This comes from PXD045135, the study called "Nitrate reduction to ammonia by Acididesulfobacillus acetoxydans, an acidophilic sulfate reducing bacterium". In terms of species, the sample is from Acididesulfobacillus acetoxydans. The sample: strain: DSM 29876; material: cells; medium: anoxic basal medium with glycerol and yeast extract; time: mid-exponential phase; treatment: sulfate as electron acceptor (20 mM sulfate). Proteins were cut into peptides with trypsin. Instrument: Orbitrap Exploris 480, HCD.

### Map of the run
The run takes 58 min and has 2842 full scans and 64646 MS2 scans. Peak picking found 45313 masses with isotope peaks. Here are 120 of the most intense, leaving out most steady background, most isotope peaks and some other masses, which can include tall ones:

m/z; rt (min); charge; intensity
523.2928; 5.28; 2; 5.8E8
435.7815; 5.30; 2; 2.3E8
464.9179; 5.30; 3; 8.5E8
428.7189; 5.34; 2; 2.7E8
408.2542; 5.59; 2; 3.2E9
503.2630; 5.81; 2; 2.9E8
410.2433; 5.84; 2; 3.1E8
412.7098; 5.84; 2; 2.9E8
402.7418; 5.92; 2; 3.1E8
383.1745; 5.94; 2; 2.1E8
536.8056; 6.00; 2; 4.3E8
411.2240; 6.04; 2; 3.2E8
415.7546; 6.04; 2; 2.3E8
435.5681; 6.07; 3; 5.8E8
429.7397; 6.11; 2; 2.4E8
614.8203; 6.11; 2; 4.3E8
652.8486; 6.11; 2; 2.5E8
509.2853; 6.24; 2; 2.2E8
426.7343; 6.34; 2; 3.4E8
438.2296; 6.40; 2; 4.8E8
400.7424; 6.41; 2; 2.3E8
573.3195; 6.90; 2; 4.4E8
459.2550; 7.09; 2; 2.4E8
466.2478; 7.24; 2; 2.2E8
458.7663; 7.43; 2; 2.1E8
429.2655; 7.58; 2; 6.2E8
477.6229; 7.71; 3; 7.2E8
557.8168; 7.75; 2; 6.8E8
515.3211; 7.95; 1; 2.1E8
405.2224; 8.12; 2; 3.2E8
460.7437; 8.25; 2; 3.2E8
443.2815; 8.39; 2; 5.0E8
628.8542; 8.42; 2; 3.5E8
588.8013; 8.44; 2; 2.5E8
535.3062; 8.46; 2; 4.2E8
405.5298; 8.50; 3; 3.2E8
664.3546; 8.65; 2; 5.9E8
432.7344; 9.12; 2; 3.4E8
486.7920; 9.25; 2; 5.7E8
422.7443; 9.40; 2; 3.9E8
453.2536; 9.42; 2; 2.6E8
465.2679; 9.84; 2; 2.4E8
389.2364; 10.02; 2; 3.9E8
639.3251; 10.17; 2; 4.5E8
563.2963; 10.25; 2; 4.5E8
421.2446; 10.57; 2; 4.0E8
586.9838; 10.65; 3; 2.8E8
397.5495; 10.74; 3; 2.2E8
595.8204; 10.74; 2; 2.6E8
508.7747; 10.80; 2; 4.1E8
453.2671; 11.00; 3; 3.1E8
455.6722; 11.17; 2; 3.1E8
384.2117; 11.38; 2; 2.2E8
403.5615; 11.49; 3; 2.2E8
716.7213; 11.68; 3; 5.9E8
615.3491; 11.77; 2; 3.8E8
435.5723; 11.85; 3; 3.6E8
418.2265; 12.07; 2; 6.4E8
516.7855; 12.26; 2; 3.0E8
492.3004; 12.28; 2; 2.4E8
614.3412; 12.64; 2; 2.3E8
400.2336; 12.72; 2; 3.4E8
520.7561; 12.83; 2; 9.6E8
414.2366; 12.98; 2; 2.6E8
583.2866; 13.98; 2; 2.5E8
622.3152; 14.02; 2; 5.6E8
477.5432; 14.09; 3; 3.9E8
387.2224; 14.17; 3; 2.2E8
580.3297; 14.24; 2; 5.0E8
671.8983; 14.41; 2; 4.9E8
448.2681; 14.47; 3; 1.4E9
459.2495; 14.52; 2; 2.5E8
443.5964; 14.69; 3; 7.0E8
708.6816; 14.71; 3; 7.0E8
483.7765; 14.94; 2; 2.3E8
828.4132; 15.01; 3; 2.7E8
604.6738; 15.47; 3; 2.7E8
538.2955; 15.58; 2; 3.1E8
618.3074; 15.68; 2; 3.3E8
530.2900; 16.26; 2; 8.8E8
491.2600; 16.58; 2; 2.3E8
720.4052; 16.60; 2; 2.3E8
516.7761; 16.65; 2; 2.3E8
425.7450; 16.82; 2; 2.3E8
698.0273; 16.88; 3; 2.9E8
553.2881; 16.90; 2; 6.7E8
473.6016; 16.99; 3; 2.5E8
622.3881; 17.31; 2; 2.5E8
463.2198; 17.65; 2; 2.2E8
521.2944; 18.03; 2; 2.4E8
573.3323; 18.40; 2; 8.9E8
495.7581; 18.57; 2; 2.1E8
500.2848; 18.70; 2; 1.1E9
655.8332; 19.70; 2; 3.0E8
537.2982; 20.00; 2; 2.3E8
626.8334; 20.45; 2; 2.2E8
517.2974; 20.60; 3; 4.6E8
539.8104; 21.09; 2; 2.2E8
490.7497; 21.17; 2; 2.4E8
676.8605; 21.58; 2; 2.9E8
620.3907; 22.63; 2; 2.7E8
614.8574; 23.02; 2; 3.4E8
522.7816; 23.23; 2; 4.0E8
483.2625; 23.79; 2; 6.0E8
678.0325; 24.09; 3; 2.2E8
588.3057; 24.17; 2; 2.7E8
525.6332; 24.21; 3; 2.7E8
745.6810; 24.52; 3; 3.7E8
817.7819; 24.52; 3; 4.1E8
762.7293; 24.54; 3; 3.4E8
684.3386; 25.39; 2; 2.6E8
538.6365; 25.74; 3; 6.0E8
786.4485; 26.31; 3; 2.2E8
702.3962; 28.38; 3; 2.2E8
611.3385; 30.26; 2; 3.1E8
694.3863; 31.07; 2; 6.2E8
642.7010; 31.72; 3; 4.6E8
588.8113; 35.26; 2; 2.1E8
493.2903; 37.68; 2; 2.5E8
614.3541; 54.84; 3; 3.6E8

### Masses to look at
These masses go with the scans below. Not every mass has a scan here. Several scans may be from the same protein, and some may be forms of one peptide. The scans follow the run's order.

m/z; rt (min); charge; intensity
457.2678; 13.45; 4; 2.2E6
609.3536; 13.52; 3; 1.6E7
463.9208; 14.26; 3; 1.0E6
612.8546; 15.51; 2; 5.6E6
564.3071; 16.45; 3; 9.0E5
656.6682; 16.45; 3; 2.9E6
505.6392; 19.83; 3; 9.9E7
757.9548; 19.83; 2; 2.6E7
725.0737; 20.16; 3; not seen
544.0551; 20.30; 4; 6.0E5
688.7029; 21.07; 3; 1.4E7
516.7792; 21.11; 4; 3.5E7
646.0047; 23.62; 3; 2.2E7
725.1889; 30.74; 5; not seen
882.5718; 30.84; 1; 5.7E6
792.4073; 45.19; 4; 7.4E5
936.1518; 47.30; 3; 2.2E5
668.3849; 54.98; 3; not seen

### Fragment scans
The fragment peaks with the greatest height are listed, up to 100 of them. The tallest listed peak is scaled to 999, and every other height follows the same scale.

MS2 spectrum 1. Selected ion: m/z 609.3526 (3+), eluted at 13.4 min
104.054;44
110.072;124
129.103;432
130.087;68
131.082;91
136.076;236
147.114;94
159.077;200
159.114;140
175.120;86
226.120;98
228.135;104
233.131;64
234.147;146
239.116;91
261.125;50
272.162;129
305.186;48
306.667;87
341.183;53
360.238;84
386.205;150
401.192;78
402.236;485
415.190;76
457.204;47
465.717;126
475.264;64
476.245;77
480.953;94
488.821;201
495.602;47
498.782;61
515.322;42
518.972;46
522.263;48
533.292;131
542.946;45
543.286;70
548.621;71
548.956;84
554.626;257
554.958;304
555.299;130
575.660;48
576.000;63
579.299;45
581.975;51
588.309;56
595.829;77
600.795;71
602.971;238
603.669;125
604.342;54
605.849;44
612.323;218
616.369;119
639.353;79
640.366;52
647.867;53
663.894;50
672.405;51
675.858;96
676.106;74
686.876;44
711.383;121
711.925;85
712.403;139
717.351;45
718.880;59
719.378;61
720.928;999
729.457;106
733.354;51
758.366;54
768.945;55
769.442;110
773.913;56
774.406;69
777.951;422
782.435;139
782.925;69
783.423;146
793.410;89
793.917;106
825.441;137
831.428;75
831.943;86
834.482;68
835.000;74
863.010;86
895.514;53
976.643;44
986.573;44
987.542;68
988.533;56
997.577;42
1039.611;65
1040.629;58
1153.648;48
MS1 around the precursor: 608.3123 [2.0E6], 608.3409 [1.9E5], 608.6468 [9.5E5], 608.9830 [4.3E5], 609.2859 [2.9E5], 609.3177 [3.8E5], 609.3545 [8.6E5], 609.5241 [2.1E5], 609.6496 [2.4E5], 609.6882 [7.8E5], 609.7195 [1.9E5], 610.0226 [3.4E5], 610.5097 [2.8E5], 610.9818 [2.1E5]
Annotation: 147.11 is y_1 +K, 234.15 is y_2 +S, 305.19 is y_3 +A, 402.24 is y_4 +P, 515.32 is y_5 +I, 616.37 is y_6 +T, 729.46 is y_7 +I, 672.41 is y_12++, 720.93 is y_13++ +P, 777.95 is y_14++ +N, 518.97 is y_14+++, 834.48 is y_15++ +L, 863.01 is y_16++ +G, 159.08 is b_2 +TG, 272.16 is b_3 +L, 386.21 is b_4 +N, 605.85 is b_11++, 129.10 is y_1-H2O, 130.09 is y_1-NH3, 663.89 is y_12-NH3++, 711.93 is y_13-H2O++, 712.40 is y_13-NH3++, 768.95 is y_14-H2O++, 769.44 is y_14-NH3++, 476.25 is b_9-H2O++, 647.87 is b_12-NH3++, 131.08 is a_2, 603.67 is p-NH3+++
Best candidate: TGLNPQTKEKITIPASK - 0.99
Protein: Bacterial DNA-binding protein (DEACI_0534, A0A8S0X396)

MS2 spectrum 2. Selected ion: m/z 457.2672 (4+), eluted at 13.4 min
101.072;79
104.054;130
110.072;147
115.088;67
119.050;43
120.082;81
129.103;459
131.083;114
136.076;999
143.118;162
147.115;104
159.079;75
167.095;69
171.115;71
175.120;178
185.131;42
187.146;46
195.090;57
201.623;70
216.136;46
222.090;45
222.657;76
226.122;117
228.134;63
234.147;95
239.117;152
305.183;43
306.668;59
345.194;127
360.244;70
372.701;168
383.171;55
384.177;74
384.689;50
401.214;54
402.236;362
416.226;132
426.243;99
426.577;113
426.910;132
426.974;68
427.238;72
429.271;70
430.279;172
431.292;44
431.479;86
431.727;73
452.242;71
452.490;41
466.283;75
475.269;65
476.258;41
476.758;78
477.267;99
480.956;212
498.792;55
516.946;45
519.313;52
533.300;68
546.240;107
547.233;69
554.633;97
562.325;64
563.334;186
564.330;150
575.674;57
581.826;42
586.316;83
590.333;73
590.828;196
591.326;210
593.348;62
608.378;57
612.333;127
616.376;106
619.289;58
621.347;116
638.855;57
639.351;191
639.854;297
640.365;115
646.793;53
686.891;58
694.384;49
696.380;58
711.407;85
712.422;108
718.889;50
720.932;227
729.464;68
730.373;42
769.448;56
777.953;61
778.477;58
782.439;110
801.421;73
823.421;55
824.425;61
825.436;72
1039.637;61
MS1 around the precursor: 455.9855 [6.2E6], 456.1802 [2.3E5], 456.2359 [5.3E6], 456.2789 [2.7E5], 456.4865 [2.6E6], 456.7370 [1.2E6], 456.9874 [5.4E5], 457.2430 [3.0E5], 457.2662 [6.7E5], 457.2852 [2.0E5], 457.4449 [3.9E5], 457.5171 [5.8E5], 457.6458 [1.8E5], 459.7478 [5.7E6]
Same neutral mass as scan 1, at another charge and at about the same time. Recurring here: scan 1's y_1, y_2, y_3, y_4, y_6, y_7, y_13++ and y_14++.
Annotation: 147.12 is y_1 +K, 234.15 is y_2 +S, 305.18 is y_3 +A, 402.24 is y_4 +P, 201.62 is y_4++, 616.38 is y_6 +TI, 729.46 is y_7 +I, 429.27 is y_8++ +K, 608.38 is y_11++ +TKE, 720.93 is y_13++ +PQ, 480.96 is y_13+++, 777.95 is y_14++ +N, 575.67 is y_16+++ +GL, 159.08 is b_2 +TG, 129.10 is y_1-H2O, 216.14 is y_2-H2O, 712.42 is y_7-NH3, 769.45 is y_14-NH3++, 476.26 is b_9-H2O++, 131.08 is a_2, 101.07 is imm(Q)
Best candidate: TGLNPQTKEKITIPASK - 0.99
Protein: Bacterial DNA-binding protein (DEACI_0534, A0A8S0X396)
Another precursor seems to contribute: THSGYPGGLKEMPYKR, 4+, precursor 455.98. Ions: 175.12 is y_1, 239.12 is b_2, 383.17 is b_4, 466.28 is y_3, 546.24 is b_5, 563.33 is y_4, 823.42 is y_6

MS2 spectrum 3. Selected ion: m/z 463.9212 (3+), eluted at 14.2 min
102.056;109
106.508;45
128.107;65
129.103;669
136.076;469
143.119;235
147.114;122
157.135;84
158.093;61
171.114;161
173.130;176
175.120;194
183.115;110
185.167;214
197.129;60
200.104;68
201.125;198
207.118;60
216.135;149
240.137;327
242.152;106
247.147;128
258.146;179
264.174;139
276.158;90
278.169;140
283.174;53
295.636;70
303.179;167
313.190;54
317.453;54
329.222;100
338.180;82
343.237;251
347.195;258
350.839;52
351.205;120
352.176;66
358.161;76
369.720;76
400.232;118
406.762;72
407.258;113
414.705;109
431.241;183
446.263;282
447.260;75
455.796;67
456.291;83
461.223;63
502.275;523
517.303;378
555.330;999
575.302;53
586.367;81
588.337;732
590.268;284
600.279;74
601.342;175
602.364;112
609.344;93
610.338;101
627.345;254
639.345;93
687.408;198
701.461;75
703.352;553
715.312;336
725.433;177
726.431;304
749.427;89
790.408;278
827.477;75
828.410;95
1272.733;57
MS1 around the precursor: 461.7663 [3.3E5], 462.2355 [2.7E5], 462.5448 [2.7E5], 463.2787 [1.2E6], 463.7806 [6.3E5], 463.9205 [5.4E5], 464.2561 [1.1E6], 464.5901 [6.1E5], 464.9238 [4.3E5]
Annotation: 147.11 is y_1 +K, 276.16 is y_2 +E, 347.20 is y_3 +A, 446.26 is y_4 +V, 517.30 is y_5 +A, 588.34 is y_6 +A, 687.41 is y_7 +V, 461.22 is b_4, 590.27 is b_5 +E, 295.64 is b_5++, 703.35 is b_6 +L, 352.18 is b_6++, 129.10 is y_1-H2O, 258.15 is y_2-H2O, 242.15 is internal VAA, 313.19 is internal AAVA, 102.06 is imm(E)
Best candidate: M[Oxidation]NKAELVAAVAEK - 0.99
Protein: Bacterial DNA-binding protein (DEACI_0534, A0A8S0X396)

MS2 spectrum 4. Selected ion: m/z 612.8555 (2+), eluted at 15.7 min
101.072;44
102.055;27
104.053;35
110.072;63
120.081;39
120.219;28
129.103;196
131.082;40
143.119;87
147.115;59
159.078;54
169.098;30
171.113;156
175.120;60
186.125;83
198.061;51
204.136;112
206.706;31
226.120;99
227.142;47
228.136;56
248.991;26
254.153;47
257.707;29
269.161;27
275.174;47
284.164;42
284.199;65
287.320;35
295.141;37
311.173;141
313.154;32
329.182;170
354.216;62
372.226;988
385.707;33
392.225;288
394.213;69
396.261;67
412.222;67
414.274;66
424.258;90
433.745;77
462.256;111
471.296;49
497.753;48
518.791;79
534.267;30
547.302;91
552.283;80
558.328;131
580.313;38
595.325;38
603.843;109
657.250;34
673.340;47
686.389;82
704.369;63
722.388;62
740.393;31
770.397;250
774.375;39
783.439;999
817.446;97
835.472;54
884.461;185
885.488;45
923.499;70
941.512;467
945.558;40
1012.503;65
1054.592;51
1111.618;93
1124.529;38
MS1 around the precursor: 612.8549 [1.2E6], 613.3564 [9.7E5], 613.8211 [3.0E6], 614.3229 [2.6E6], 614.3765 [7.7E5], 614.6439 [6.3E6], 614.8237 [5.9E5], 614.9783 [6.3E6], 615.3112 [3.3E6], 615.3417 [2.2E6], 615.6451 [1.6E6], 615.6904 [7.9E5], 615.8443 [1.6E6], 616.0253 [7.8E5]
Annotation: 147.12 is y_1 +K, 204.14 is y_2 +G, 275.17 is y_3 +A, 372.23 is y_4 +P, 471.30 is y_5 +V, 558.33 is y_6 +S, 686.39 is y_7 +Q, 783.44 is y_8 +P, 392.23 is y_8++, 941.51 is y_10 +GT, 1054.59 is y_11 +I, 1111.62 is y_12 +G, 171.11 is b_2 +IG, 284.20 is b_3 +I, 129.10 is y_1-H2O, 186.13 is y_2-H2O, 354.22 is y_4-H2O, 433.75 is y_9-H2O++, 923.50 is y_10-H2O, 462.26 is y_10-H2O++, 518.79 is y_11-H2O++, 547.30 is y_12-H2O++, 424.26 is b_5-H2O, 835.47 is b_9-H2O, 143.12 is a_2, 131.08 is internal GT-CO, 159.08 is internal GT, 169.10 is internal PA, 226.12 is internal PQ, 228.14 is internal GIG, 284.16 is internal SVP, 295.14 is internal PQS-H2O, 313.15 is internal PQS, 329.18 is internal GIGT, 412.22 is internal PQSV, 580.31 is internal PQSVPA, 101.07 is imm(Q)
Best candidate: IGIGTPQSVPAGK - 0.99
Protein: Molybdate-binding periplasmic protein (DEACI_0084, A0A8S0WDQ9)

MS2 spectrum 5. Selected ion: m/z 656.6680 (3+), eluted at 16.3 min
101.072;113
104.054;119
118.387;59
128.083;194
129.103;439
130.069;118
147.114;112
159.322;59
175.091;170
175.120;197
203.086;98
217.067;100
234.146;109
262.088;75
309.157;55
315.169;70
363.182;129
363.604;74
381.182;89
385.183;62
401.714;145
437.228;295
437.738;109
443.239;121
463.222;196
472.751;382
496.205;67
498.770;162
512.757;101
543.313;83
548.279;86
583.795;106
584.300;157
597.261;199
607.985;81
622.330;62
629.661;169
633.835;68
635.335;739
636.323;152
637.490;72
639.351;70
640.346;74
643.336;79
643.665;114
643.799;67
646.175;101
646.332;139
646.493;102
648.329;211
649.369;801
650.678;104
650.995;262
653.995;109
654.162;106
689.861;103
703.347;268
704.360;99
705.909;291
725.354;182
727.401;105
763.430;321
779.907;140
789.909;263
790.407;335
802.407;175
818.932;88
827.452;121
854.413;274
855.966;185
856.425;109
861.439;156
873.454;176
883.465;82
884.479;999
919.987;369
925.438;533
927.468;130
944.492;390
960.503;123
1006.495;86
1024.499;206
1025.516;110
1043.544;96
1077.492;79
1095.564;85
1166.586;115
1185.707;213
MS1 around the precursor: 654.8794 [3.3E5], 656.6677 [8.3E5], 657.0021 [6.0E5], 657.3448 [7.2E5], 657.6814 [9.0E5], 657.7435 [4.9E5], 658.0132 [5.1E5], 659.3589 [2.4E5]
Relative to scan 3, this peptide measures about 578.24 Da heavier. Recurring here: that scan's b_6 and y_1. Shifted by that mass: that scan's y_2 to 854.41 (y_7 here), y_3 to 925.44 (y_8 here), y_4 to 1024.50 (y_9 here), y_6 to 1166.59 (y_11 here).
Annotation: 147.11 is y_1 +K, 234.15 is y_2 +S, 381.18 is y_3 +M[Oxidation], 496.21 is y_4 +D, 597.26 is y_5 +T, 725.35 is y_6 +K, 363.18 is y_6++, 854.41 is y_7 +E, 925.44 is y_8 +A, 463.22 is y_8++, 1024.50 is y_9 +V, 512.76 is y_9++, 548.28 is y_10++ +A, 1166.59 is y_11 +A, 583.80 is y_11++, 689.86 is y_13++ +LV, 789.91 is y_15++ +AE, 262.09 is b_2 +M[Oxidation]N, 703.35 is b_6, 802.41 is b_7 +V, 401.71 is b_7++, 873.45 is b_8 +A, 437.23 is b_8++, 944.49 is b_9 +A, 472.75 is b_9++, 1043.54 is b_10 +V, 622.33 is b_12++ +AE, 129.10 is y_1-H2O, 861.44 is y_8-CH4SO, 960.50 is y_9-CH4SO, 1006.50 is y_9-H2O, 639.35 is b_6-CH4SO, 856.43 is b_8-NH3, 927.47 is b_9-NH3, 635.34 is p-CH4SO+++, 651.00 is p-NH3+++, 104.05 is imm(M), 790.41 is y_15++ isotope
Best candidate: M[Oxidation]NKAELVAAVAEKTDM[Oxidation]SK - 0.99
Protein: Bacterial DNA-binding protein (DEACI_0534, A0A8S0X396)

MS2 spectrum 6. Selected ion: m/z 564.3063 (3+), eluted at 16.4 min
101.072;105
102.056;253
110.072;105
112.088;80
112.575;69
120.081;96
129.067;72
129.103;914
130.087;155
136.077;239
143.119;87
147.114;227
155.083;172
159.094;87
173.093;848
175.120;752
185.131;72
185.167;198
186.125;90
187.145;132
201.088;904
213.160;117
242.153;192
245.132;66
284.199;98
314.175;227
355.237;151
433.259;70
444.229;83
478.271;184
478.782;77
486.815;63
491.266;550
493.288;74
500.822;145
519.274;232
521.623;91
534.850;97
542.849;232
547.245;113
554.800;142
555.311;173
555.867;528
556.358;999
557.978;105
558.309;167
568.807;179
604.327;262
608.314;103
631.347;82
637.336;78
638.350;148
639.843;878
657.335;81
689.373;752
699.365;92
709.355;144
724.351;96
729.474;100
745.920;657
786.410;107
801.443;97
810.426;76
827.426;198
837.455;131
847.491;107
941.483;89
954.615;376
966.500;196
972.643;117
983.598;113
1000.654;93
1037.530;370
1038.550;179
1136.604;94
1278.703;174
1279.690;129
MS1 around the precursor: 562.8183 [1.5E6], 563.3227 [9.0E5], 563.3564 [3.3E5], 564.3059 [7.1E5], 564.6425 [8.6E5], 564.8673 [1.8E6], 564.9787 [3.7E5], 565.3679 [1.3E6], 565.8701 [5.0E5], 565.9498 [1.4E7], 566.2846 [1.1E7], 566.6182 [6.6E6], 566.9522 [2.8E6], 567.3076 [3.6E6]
Annotation: 147.11 is y_1 +K, 493.29 is y_4 +MSK, 608.31 is y_5 +D, 709.36 is y_6 +T, 837.46 is y_7 +K, 966.50 is y_8 +E, 1037.53 is y_9 +A, 519.27 is y_9++, 1136.60 is y_10 +V, 568.81 is y_10++, 604.33 is y_11++ +A, 1278.70 is y_12 +A, 639.84 is y_12++, 689.37 is y_13++ +V, 745.92 is y_14++ +L, 810.43 is y_15++ +E, 201.09 is b_2 +AE, 314.18 is b_3 +L, 555.31 is b_6 +VAA, 129.10 is y_1-H2O, 130.09 is y_1-NH3, 801.44 is y_15-H2O++, 173.09 is a_2, 558.31 is p-H2O+++, 185.17 is internal LV-CO, 213.16 is internal LV, 242.15 is internal VAA, 284.20 is internal LVA, 355.24 is internal LVAA, 102.06 is imm(E)
Best candidate: AELVAAVAEKTDMSKK - 0.90
Protein: Bacterial DNA-binding protein (DEACI_0534, A0A8S0X396)

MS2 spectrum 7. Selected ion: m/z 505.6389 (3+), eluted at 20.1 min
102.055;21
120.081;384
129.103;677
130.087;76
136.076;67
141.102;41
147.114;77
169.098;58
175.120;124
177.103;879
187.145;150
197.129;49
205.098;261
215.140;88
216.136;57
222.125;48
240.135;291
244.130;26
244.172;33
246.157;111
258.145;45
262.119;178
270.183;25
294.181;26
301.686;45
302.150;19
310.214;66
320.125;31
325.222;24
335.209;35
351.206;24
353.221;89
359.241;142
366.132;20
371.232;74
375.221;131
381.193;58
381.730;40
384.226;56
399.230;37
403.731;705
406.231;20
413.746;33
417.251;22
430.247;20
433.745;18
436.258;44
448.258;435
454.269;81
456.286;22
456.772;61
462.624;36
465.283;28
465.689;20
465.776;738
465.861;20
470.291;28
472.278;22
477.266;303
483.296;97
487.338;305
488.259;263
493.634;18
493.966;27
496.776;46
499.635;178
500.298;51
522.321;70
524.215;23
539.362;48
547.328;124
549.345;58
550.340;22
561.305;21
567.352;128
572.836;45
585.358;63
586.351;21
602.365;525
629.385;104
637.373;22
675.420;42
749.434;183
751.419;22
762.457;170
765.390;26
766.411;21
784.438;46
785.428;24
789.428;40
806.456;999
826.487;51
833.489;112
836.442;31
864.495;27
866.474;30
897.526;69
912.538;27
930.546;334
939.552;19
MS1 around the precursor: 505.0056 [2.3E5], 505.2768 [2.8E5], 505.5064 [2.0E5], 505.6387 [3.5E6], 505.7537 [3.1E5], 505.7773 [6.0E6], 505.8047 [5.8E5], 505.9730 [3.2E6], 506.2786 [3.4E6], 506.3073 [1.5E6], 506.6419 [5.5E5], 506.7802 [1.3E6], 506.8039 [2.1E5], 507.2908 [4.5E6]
Annotation: 147.11 is y_1 +K, 294.18 is y_2 +F, 351.21 is y_3 +G, 448.26 is y_4 +P, 547.33 is y_5 +V, 675.42 is y_6 +K, 762.46 is y_7 +S, 381.73 is y_7++, 833.49 is y_8 +A, 417.25 is y_8++, 930.55 is y_9 +P, 465.78 is y_9++, 522.32 is y_10++ +I, 572.84 is y_11++ +T, 629.39 is y_12++ +I, 462.62 is y_13+++ +K, 258.15 is b_2 +EK, 371.23 is b_3 +I, 472.28 is b_4 +T, 585.36 is b_5 +I, 129.10 is y_1-H2O, 130.09 is y_1-NH3, 430.25 is y_4-H2O, 912.54 is y_9-H2O, 456.77 is y_9-H2O++, 240.14 is b_2-H2O, 353.22 is b_3-H2O, 454.27 is b_4-H2O, 567.35 is b_5-H2O, 602.37 is b_12-H2O++, 102.06 is a_1, 499.64 is p-H2O+++, 302.15 is internal PGF, 325.22 is internal KVP, 384.23 is internal PASK, 483.30 is internal PASKV, 120.08 is imm(F)
Best candidate: EKITIPASKVPGFK - 0.99
Protein: Bacterial DNA-binding protein (DEACI_0534, A0A8S0X396)
Another precursor seems to contribute: GFGFDKIAR, 2+, precursor 505.78. Ions: 175.12 is y_1, 205.10 is b_2, 246.16 is y_2, 262.12 is b_3, 359.24 is y_3, 487.34 is y_4, 524.22 is b_5, 749.43 is y_6, 806.46 is y_7

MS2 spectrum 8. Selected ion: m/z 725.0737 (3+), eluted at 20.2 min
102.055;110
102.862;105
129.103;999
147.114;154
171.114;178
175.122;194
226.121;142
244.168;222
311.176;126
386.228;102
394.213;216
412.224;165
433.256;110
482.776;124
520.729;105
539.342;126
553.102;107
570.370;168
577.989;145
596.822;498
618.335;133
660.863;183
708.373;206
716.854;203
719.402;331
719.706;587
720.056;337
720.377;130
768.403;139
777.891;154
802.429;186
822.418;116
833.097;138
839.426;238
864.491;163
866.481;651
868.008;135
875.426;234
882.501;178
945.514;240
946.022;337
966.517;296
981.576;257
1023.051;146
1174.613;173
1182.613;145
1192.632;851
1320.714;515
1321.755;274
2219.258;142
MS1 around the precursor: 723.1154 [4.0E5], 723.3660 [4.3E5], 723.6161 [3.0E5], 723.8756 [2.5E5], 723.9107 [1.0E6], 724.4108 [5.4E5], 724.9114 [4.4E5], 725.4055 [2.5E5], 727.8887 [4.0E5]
Annotation: 147.11 is y_1 +K, 839.43 is y_7, 1192.63 is y_11, 596.82 is y_11++, 802.43 is y_15++, 966.52 is y_19++, 1023.05 is y_20++ +I, 570.37 is b_6, 882.50 is b_9 +PQS, 981.58 is b_10 +V, 129.10 is y_1-H2O, 1174.61 is y_11-H2O, 864.49 is b_9-H2O, 482.78 is b_10-NH3++, 719.40 is p-NH3+++, 226.12 is internal PAG, 412.22 is internal PQSV, 102.06 is imm(E)
Best candidate: KIGIGTPQSVPAGKYAEESLK - 0.90
Protein: Molybdate-binding periplasmic protein (DEACI_0084, A0A8S0WDQ9)

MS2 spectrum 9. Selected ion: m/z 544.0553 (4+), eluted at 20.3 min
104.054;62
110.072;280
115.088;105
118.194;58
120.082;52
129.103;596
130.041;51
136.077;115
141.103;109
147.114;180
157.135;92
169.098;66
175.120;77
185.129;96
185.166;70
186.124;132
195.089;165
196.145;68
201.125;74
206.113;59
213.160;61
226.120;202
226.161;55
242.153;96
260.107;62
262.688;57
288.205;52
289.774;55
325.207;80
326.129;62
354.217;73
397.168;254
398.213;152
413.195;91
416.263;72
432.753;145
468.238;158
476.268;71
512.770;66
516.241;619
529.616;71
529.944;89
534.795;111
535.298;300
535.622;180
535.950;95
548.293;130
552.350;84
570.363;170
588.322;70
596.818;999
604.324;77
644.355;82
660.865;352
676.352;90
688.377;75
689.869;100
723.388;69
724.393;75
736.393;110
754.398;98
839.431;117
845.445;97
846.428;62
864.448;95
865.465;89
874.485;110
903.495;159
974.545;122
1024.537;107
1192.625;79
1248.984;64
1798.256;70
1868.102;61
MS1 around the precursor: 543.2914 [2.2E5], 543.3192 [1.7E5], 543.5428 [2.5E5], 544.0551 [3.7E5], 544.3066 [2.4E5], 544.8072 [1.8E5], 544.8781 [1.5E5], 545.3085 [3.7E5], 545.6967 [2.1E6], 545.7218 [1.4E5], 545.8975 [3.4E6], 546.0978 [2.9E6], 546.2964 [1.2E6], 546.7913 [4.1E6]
The same neutral mass as scan 8, at another charge and at about the same time. Shared peaks include scan 8's b_6, y_1, y_11 and y_11++.
Annotation: 147.11 is y_1 +K, 476.27 is y_4 +ESL, 676.35 is y_6 +AE, 1024.54 is y_9 +GKY, 512.77 is y_9++, 548.29 is y_10++ +A, 1192.63 is y_11 +P, 596.82 is y_11++, 398.21 is y_11+++, 689.87 is y_13++ +SV, 570.36 is b_6, 129.10 is y_1-H2O, 141.10 is b_3-H2O++, 552.35 is b_6-H2O, 325.21 is b_7-H2O++, 432.75 is b_9-H2O++, 226.12 is internal PAG, 354.22 is internal PAGK, 136.08 is imm(Y)
Best candidate: KIGIGTPQSVPAGKYAEESLK - 0.90
Protein: Molybdate-binding periplasmic protein (DEACI_0084, A0A8S0WDQ9)

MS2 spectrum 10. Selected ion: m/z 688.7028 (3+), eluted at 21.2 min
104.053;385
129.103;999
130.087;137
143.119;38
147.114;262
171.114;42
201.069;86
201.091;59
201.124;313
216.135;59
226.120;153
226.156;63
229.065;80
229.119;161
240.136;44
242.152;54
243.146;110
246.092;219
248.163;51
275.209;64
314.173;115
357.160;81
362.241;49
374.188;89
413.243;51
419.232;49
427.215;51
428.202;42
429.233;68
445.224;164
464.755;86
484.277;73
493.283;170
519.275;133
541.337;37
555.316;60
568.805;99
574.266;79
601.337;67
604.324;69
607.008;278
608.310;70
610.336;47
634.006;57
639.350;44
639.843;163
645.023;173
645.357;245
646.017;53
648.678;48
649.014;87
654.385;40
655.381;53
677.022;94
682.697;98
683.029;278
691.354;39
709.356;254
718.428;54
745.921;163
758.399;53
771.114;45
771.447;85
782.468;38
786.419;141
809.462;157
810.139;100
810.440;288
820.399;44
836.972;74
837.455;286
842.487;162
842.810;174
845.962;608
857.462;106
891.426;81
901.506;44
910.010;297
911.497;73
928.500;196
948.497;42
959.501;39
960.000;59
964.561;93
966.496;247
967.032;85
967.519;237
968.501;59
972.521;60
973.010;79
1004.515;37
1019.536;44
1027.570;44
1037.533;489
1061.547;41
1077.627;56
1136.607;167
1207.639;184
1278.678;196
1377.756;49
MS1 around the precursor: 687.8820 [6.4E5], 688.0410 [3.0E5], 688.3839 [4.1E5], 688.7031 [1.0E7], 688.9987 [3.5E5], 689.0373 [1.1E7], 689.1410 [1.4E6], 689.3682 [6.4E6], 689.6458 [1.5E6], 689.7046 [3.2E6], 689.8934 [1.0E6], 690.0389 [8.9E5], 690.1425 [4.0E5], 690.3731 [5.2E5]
Against scan 6, the neutral mass is about 373.19 Da heavier. The peaks in common include that scan's y_9++, y_10, y_10++, y_11++, y_12, y_12++, y_14++ and y_15++. Moved by the same mass: scan 6's b_2 to 574.27 (b_5 here), b_6 to 928.50 (b_9 here).
Annotation: 147.11 is y_1 +K, 275.21 is y_2 +K, 362.24 is y_3 +S, 493.28 is y_4 +M, 608.31 is y_5 +D, 709.36 is y_6 +T, 837.46 is y_7 +K, 419.23 is y_7++, 966.50 is y_8 +E, 1037.53 is y_9 +A, 519.28 is y_9++, 1136.61 is y_10 +V, 568.81 is y_10++, 1207.64 is y_11 +A, 604.32 is y_11++, 1278.68 is y_12 +A, 639.84 is y_12++, 1377.76 is y_13 +V, 745.92 is y_14++ +L, 810.44 is y_15++ +E, 845.96 is y_16++ +A, 910.01 is y_17++ +K, 607.01 is y_17+++, 967.03 is y_18++ +N, 645.02 is y_18+++, 246.09 is b_2 +MN, 374.19 is b_3 +K, 445.22 is b_4 +A, 574.27 is b_5 +E, 786.42 is b_7 +LV, 857.46 is b_8 +A, 429.23 is b_8++, 928.50 is b_9 +A, 464.76 is b_9++, 1027.57 is b_10 +V, 959.50 is b_18++, 129.10 is y_1-H2O, 130.09 is y_1-NH3, 691.35 is y_6-H2O, 948.50 is y_8-H2O, 1019.54 is y_9-H2O, 901.51 is y_17-NH3++, 229.07 is b_2-NH3, 357.16 is b_3-NH3, 427.22 is b_4-H2O, 428.20 is b_4-NH3, 682.70 is p-H2O+++, 683.03 is p-NH3+++, 143.12 is internal VA-CO, 171.11 is internal VA, 216.14 is internal SK, 242.15 is internal VAA, 243.15 is internal NK, 314.17 is internal AEL, 413.24 is internal AELV, 104.05 is imm(M), 645.36 is y_18+++ isotope, 960.00 is b_18++ isotope
Best candidate: MNKAELVAAVAEKTDMSKK - 0.99
Protein: Bacterial DNA-binding protein (DEACI_0534, A0A8S0X396)

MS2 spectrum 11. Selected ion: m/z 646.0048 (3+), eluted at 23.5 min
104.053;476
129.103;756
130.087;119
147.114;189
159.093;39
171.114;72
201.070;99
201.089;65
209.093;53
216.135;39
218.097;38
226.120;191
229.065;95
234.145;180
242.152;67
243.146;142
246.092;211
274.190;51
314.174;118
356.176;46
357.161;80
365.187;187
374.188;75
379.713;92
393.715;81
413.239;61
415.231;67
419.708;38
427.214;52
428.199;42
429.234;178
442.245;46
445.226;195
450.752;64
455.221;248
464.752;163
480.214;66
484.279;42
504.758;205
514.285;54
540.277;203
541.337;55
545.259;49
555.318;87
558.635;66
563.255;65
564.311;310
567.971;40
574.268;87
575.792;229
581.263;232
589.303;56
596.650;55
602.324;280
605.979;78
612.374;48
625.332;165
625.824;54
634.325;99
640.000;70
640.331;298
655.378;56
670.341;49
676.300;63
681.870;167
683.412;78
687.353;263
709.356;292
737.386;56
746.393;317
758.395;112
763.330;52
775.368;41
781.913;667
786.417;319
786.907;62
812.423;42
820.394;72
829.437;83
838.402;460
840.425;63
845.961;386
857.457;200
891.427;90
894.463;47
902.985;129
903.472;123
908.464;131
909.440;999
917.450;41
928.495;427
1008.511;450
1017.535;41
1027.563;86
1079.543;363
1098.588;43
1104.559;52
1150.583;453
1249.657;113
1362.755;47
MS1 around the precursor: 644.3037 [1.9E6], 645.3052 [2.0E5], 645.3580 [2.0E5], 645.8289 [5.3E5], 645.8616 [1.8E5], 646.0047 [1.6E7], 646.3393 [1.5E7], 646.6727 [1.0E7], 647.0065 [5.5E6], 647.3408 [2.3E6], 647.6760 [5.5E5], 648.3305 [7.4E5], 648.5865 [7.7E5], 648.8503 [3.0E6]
Compared with scan 10, the neutral mass is about 128.09 Da lighter. Recurring here: that scan's b_5, b_7, b_8, b_8++, b_9, b_9++, b_10 and y_1. Shifted by that mass: that scan's y_3 to 234.15 (y_2 here), y_4 to 365.19 (y_3 here), y_5 to 480.21 (y_4 here), y_6 to 581.26 (y_5 here), y_7 to 709.36 (y_6 here).
Annotation: 147.11 is y_1 +K, 234.15 is y_2 +S, 365.19 is y_3 +M, 480.21 is y_4 +D, 581.26 is y_5 +T, 709.36 is y_6 +K, 838.40 is y_7 +E, 419.71 is y_7++, 909.44 is y_8 +A, 455.22 is y_8++, 1008.51 is y_9 +V, 504.76 is y_9++, 1079.54 is y_10 +A, 540.28 is y_10++, 1150.58 is y_11 +A, 575.79 is y_11++, 1249.66 is y_12 +V, 625.33 is y_12++, 681.87 is y_13++ +L, 746.39 is y_14++ +E, 781.91 is y_15++ +A, 845.96 is y_16++ +K, 564.31 is y_16+++, 902.99 is y_17++ +N, 602.32 is y_17+++, 246.09 is b_2 +MN, 374.19 is b_3 +K, 445.23 is b_4 +A, 574.27 is b_5 +E, 687.35 is b_6 +L, 786.42 is b_7 +V, 393.72 is b_7++, 857.46 is b_8 +A, 429.23 is b_8++, 928.50 is b_9 +A, 464.75 is b_9++, 1027.56 is b_10 +V, 514.29 is b_10++, 129.10 is y_1-H2O, 130.09 is y_1-NH3, 216.14 is y_2-H2O, 563.26 is y_5-H2O, 820.39 is y_7-H2O, 891.43 is y_8-H2O, 737.39 is y_14-H2O++, 894.46 is y_17-NH3++, 229.07 is b_2-NH3, 356.18 is b_3-H2O, 357.16 is b_3-NH3, 427.21 is b_4-H2O, 428.20 is b_4-NH3, 840.43 is b_8-NH3, 218.10 is a_2, 640.00 is p-H2O+++, 640.33 is p-NH3+++, 171.11 is internal VA, 201.09 is internal AE, 242.15 is internal VAA, 243.15 is internal NK, 314.17 is internal AEL, 413.24 is internal AELV, 104.05 is imm(M)
Best candidate: MNKAELVAAVAEKTDMSK - 0.99
Protein: Bacterial DNA-binding protein (DEACI_0534, A0A8S0X396)

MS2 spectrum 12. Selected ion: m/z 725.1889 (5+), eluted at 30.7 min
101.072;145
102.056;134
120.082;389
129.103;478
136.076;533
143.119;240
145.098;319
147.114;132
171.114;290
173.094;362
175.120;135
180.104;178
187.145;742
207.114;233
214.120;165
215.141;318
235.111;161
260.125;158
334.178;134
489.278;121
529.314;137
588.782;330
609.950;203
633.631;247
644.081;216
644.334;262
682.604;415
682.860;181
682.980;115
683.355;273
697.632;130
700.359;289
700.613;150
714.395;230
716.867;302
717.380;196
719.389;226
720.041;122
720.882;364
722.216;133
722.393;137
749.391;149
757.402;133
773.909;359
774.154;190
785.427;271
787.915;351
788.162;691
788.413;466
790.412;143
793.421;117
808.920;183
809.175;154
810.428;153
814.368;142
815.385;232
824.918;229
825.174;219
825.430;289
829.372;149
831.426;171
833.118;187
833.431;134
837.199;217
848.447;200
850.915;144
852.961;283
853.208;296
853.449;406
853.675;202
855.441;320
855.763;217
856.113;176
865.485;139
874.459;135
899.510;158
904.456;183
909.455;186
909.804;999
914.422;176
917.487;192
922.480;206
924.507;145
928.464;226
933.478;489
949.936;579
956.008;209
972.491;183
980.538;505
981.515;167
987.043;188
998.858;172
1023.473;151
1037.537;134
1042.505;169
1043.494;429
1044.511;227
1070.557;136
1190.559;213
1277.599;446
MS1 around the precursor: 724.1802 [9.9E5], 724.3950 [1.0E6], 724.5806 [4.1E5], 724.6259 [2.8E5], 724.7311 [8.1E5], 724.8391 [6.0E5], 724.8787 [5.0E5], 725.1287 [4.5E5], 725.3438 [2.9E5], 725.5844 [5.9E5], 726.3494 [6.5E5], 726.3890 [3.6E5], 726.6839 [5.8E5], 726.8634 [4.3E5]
Annotation: none
Best candidate: no peptide assigned

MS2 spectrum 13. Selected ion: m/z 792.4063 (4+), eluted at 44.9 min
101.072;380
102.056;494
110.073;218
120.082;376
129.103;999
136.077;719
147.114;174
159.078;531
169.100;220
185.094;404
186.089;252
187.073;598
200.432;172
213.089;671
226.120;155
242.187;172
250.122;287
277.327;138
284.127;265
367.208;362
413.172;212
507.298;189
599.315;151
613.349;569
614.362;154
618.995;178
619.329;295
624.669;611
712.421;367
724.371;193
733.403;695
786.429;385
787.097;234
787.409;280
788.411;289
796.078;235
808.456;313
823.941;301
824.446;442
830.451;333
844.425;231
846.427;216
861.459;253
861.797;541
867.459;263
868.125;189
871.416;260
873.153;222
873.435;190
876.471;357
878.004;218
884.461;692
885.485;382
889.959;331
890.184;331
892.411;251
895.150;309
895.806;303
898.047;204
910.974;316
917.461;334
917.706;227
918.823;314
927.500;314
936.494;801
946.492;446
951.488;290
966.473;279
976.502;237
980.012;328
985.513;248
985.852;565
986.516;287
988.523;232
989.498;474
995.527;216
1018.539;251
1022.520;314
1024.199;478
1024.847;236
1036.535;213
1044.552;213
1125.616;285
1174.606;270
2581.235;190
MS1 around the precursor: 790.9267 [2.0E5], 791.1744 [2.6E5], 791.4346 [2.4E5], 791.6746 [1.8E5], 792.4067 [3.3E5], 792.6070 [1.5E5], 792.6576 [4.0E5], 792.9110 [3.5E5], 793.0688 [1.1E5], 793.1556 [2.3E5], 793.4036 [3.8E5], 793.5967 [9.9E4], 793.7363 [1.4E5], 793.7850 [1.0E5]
Annotation: 147.11 is y_1 +K, 507.30 is y_4 +KTM, 823.94 is y_14++, 936.49 is y_16++ +PQ, 624.67 is y_16+++, 980.01 is y_17++ +S, 1044.55 is y_18++ +E, 1174.61 is y_20++ +FL, 187.07 is b_2 +DA, 966.47 is b_8, 129.10 is y_1-H2O, 985.51 is y_8-NH3, 786.43 is y_13-H2O++, 927.50 is y_16-H2O++, 159.08 is a_2, 101.07 is imm(Q), 102.06 is imm(E), 120.08 is imm(F), 136.08 is imm(Y), 824.45 is y_14++ isotope, 986.52 is y_8-NH3 isotope
Best candidate: DAEDFLKFLESPQGQQIFAKYGFKTMK - 0.90
Protein: Molybdate-binding periplasmic protein (DEACI_0084, A0A8S0WDQ9)

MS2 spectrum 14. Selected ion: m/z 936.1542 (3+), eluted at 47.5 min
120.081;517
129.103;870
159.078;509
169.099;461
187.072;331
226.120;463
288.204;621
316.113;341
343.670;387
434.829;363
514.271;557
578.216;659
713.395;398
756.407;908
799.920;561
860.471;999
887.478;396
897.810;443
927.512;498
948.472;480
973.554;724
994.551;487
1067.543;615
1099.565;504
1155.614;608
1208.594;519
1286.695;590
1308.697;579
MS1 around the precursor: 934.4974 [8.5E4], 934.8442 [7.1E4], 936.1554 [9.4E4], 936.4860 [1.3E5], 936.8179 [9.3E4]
Compared with scan 13, the neutral mass is about 360.16 Da lighter. The peaks in common include scan 13's b_2. Moved by the same mass, divided by the ion's charge: that scan's y_16++ to 756.41 (y_13++ here), y_17++ to 799.92 (y_14++ here).
Annotation: 514.27 is y_4, 713.40 is y_6 +AK, 860.47 is y_7 +F, 973.55 is y_8 +I, 1286.70 is y_11 +GQQ, 756.41 is y_13++ +PQ, 799.92 is y_14++ +S, 187.07 is b_2 +DA, 316.11 is b_3 +E, 578.22 is b_5 +DF, 1208.59 is b_10, 129.10 is y_1-H2O, 159.08 is a_2, 226.12 is internal PQ, 120.08 is imm(F)
Best candidate: DAEDFLKFLESPQGQQIFAKYGFK - 0.90
Protein: Molybdate-binding periplasmic protein (DEACI_0084, A0A8S0WDQ9)

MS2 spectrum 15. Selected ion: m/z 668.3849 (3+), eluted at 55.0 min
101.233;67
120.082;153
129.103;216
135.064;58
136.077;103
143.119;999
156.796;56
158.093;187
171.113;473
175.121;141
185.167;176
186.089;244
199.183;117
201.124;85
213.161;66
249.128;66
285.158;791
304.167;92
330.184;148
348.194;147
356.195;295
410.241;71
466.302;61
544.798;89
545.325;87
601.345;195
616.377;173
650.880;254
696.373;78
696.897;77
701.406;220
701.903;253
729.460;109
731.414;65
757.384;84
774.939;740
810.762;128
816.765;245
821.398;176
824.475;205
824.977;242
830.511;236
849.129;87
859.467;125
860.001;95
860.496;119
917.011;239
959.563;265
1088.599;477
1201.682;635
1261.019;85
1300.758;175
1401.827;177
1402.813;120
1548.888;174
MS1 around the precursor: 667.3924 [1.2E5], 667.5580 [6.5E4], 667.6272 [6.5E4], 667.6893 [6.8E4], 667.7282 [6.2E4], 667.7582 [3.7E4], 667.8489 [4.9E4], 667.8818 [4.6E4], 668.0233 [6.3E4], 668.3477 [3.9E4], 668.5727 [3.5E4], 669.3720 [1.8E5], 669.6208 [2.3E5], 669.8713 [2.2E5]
Annotation: 175.12 is y_1 +R, 304.17 is y_2 +E, 616.38 is y_5 +AKL, 729.46 is y_6 +L, 830.51 is y_7 +T, 959.56 is y_8 +E, 1088.60 is y_9 +E, 544.80 is y_9++, 1201.68 is y_10 +I, 601.35 is y_10++, 1300.76 is y_11 +V, 650.88 is y_11++, 1401.83 is y_12 +T, 701.41 is y_12++, 1548.89 is y_13 +F, 774.94 is y_13++, 824.48 is y_14++ +V, 860.00 is y_15++ +A, 917.01 is y_16++ +N, 171.11 is b_2 +AV, 285.16 is b_3 +N, 356.20 is b_4 +A, 158.09 is y_1-NH3, 143.12 is a_2, 185.17 is internal VI-CO, 186.09 is internal NA, 201.12 is internal TV, 213.16 is internal VI, 330.18 is internal VFT-H2O, 348.19 is internal VFT, 120.08 is imm(F), 701.90 is y_12++ isotope, 824.98 is y_14++ isotope, 860.50 is y_15++ isotope
Best candidate: AVNAVFTVIEETLAKLER - 0.99
Protein: Bacterial DNA-binding protein (DEACI_0534, A0A8S0X396)

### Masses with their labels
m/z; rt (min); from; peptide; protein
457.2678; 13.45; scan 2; TGLNPQTKEKITIPASK; Bacterial DNA-binding protein (A0A8S0X396)
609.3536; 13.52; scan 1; TGLNPQTKEKITIPASK; Bacterial DNA-binding protein (A0A8S0X396)
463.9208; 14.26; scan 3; M[Oxidation]NKAELVAAVAEK; Bacterial DNA-binding protein (A0A8S0X396)
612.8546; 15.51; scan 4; IGIGTPQSVPAGK; Molybdate-binding periplasmic protein (A0A8S0WDQ9)
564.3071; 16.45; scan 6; AELVAAVAEKTDMSKK; Bacterial DNA-binding protein (A0A8S0X396)
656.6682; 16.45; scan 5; M[Oxidation]NKAELVAAVAEKTDM[Oxidation]SK; Bacterial DNA-binding protein (A0A8S0X396)
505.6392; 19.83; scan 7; EKITIPASKVPGFK; Bacterial DNA-binding protein (A0A8S0X396)
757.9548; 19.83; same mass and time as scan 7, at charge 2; EKITIPASKVPGFK; Bacterial DNA-binding protein (A0A8S0X396)
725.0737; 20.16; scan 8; KIGIGTPQSVPAGKYAEESLK; Molybdate-binding periplasmic protein (A0A8S0WDQ9)
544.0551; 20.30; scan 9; KIGIGTPQSVPAGKYAEESLK; Molybdate-binding periplasmic protein (A0A8S0WDQ9)
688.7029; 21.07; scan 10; MNKAELVAAVAEKTDMSKK; Bacterial DNA-binding protein (A0A8S0X396)
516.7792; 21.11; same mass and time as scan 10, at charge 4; MNKAELVAAVAEKTDMSKK; Bacterial DNA-binding protein (A0A8S0X396)
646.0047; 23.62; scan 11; MNKAELVAAVAEKTDMSK; Bacterial DNA-binding protein (A0A8S0X396)
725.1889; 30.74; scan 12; unlabelled; -
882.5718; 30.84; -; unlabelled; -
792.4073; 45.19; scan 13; DAEDFLKFLESPQGQQIFAKYGFKTMK; Molybdate-binding periplasmic protein (A0A8S0WDQ9)
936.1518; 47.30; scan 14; DAEDFLKFLESPQGQQIFAKYGFK; Molybdate-binding periplasmic protein (A0A8S0WDQ9)
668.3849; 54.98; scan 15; AVNAVFTVIEETLAKLER; Bacterial DNA-binding protein (A0A8S0X396)

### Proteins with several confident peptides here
- Scans 1, 2, 3, 5, 6, 7, 10, 11 and 15: 7 peptides of Bacterial DNA-binding protein (DEACI_0534, A0A8S0X396). These scans cover residues 1-19, 24-41 and 59-80 of its 91 residues.
- Scans 4, 8, 9, 13 and 14: 4 peptides of Molybdate-binding periplasmic protein (DEACI_0084, A0A8S0WDQ9). These scans cover residues 157-177 and 254-280 of its 280 residues.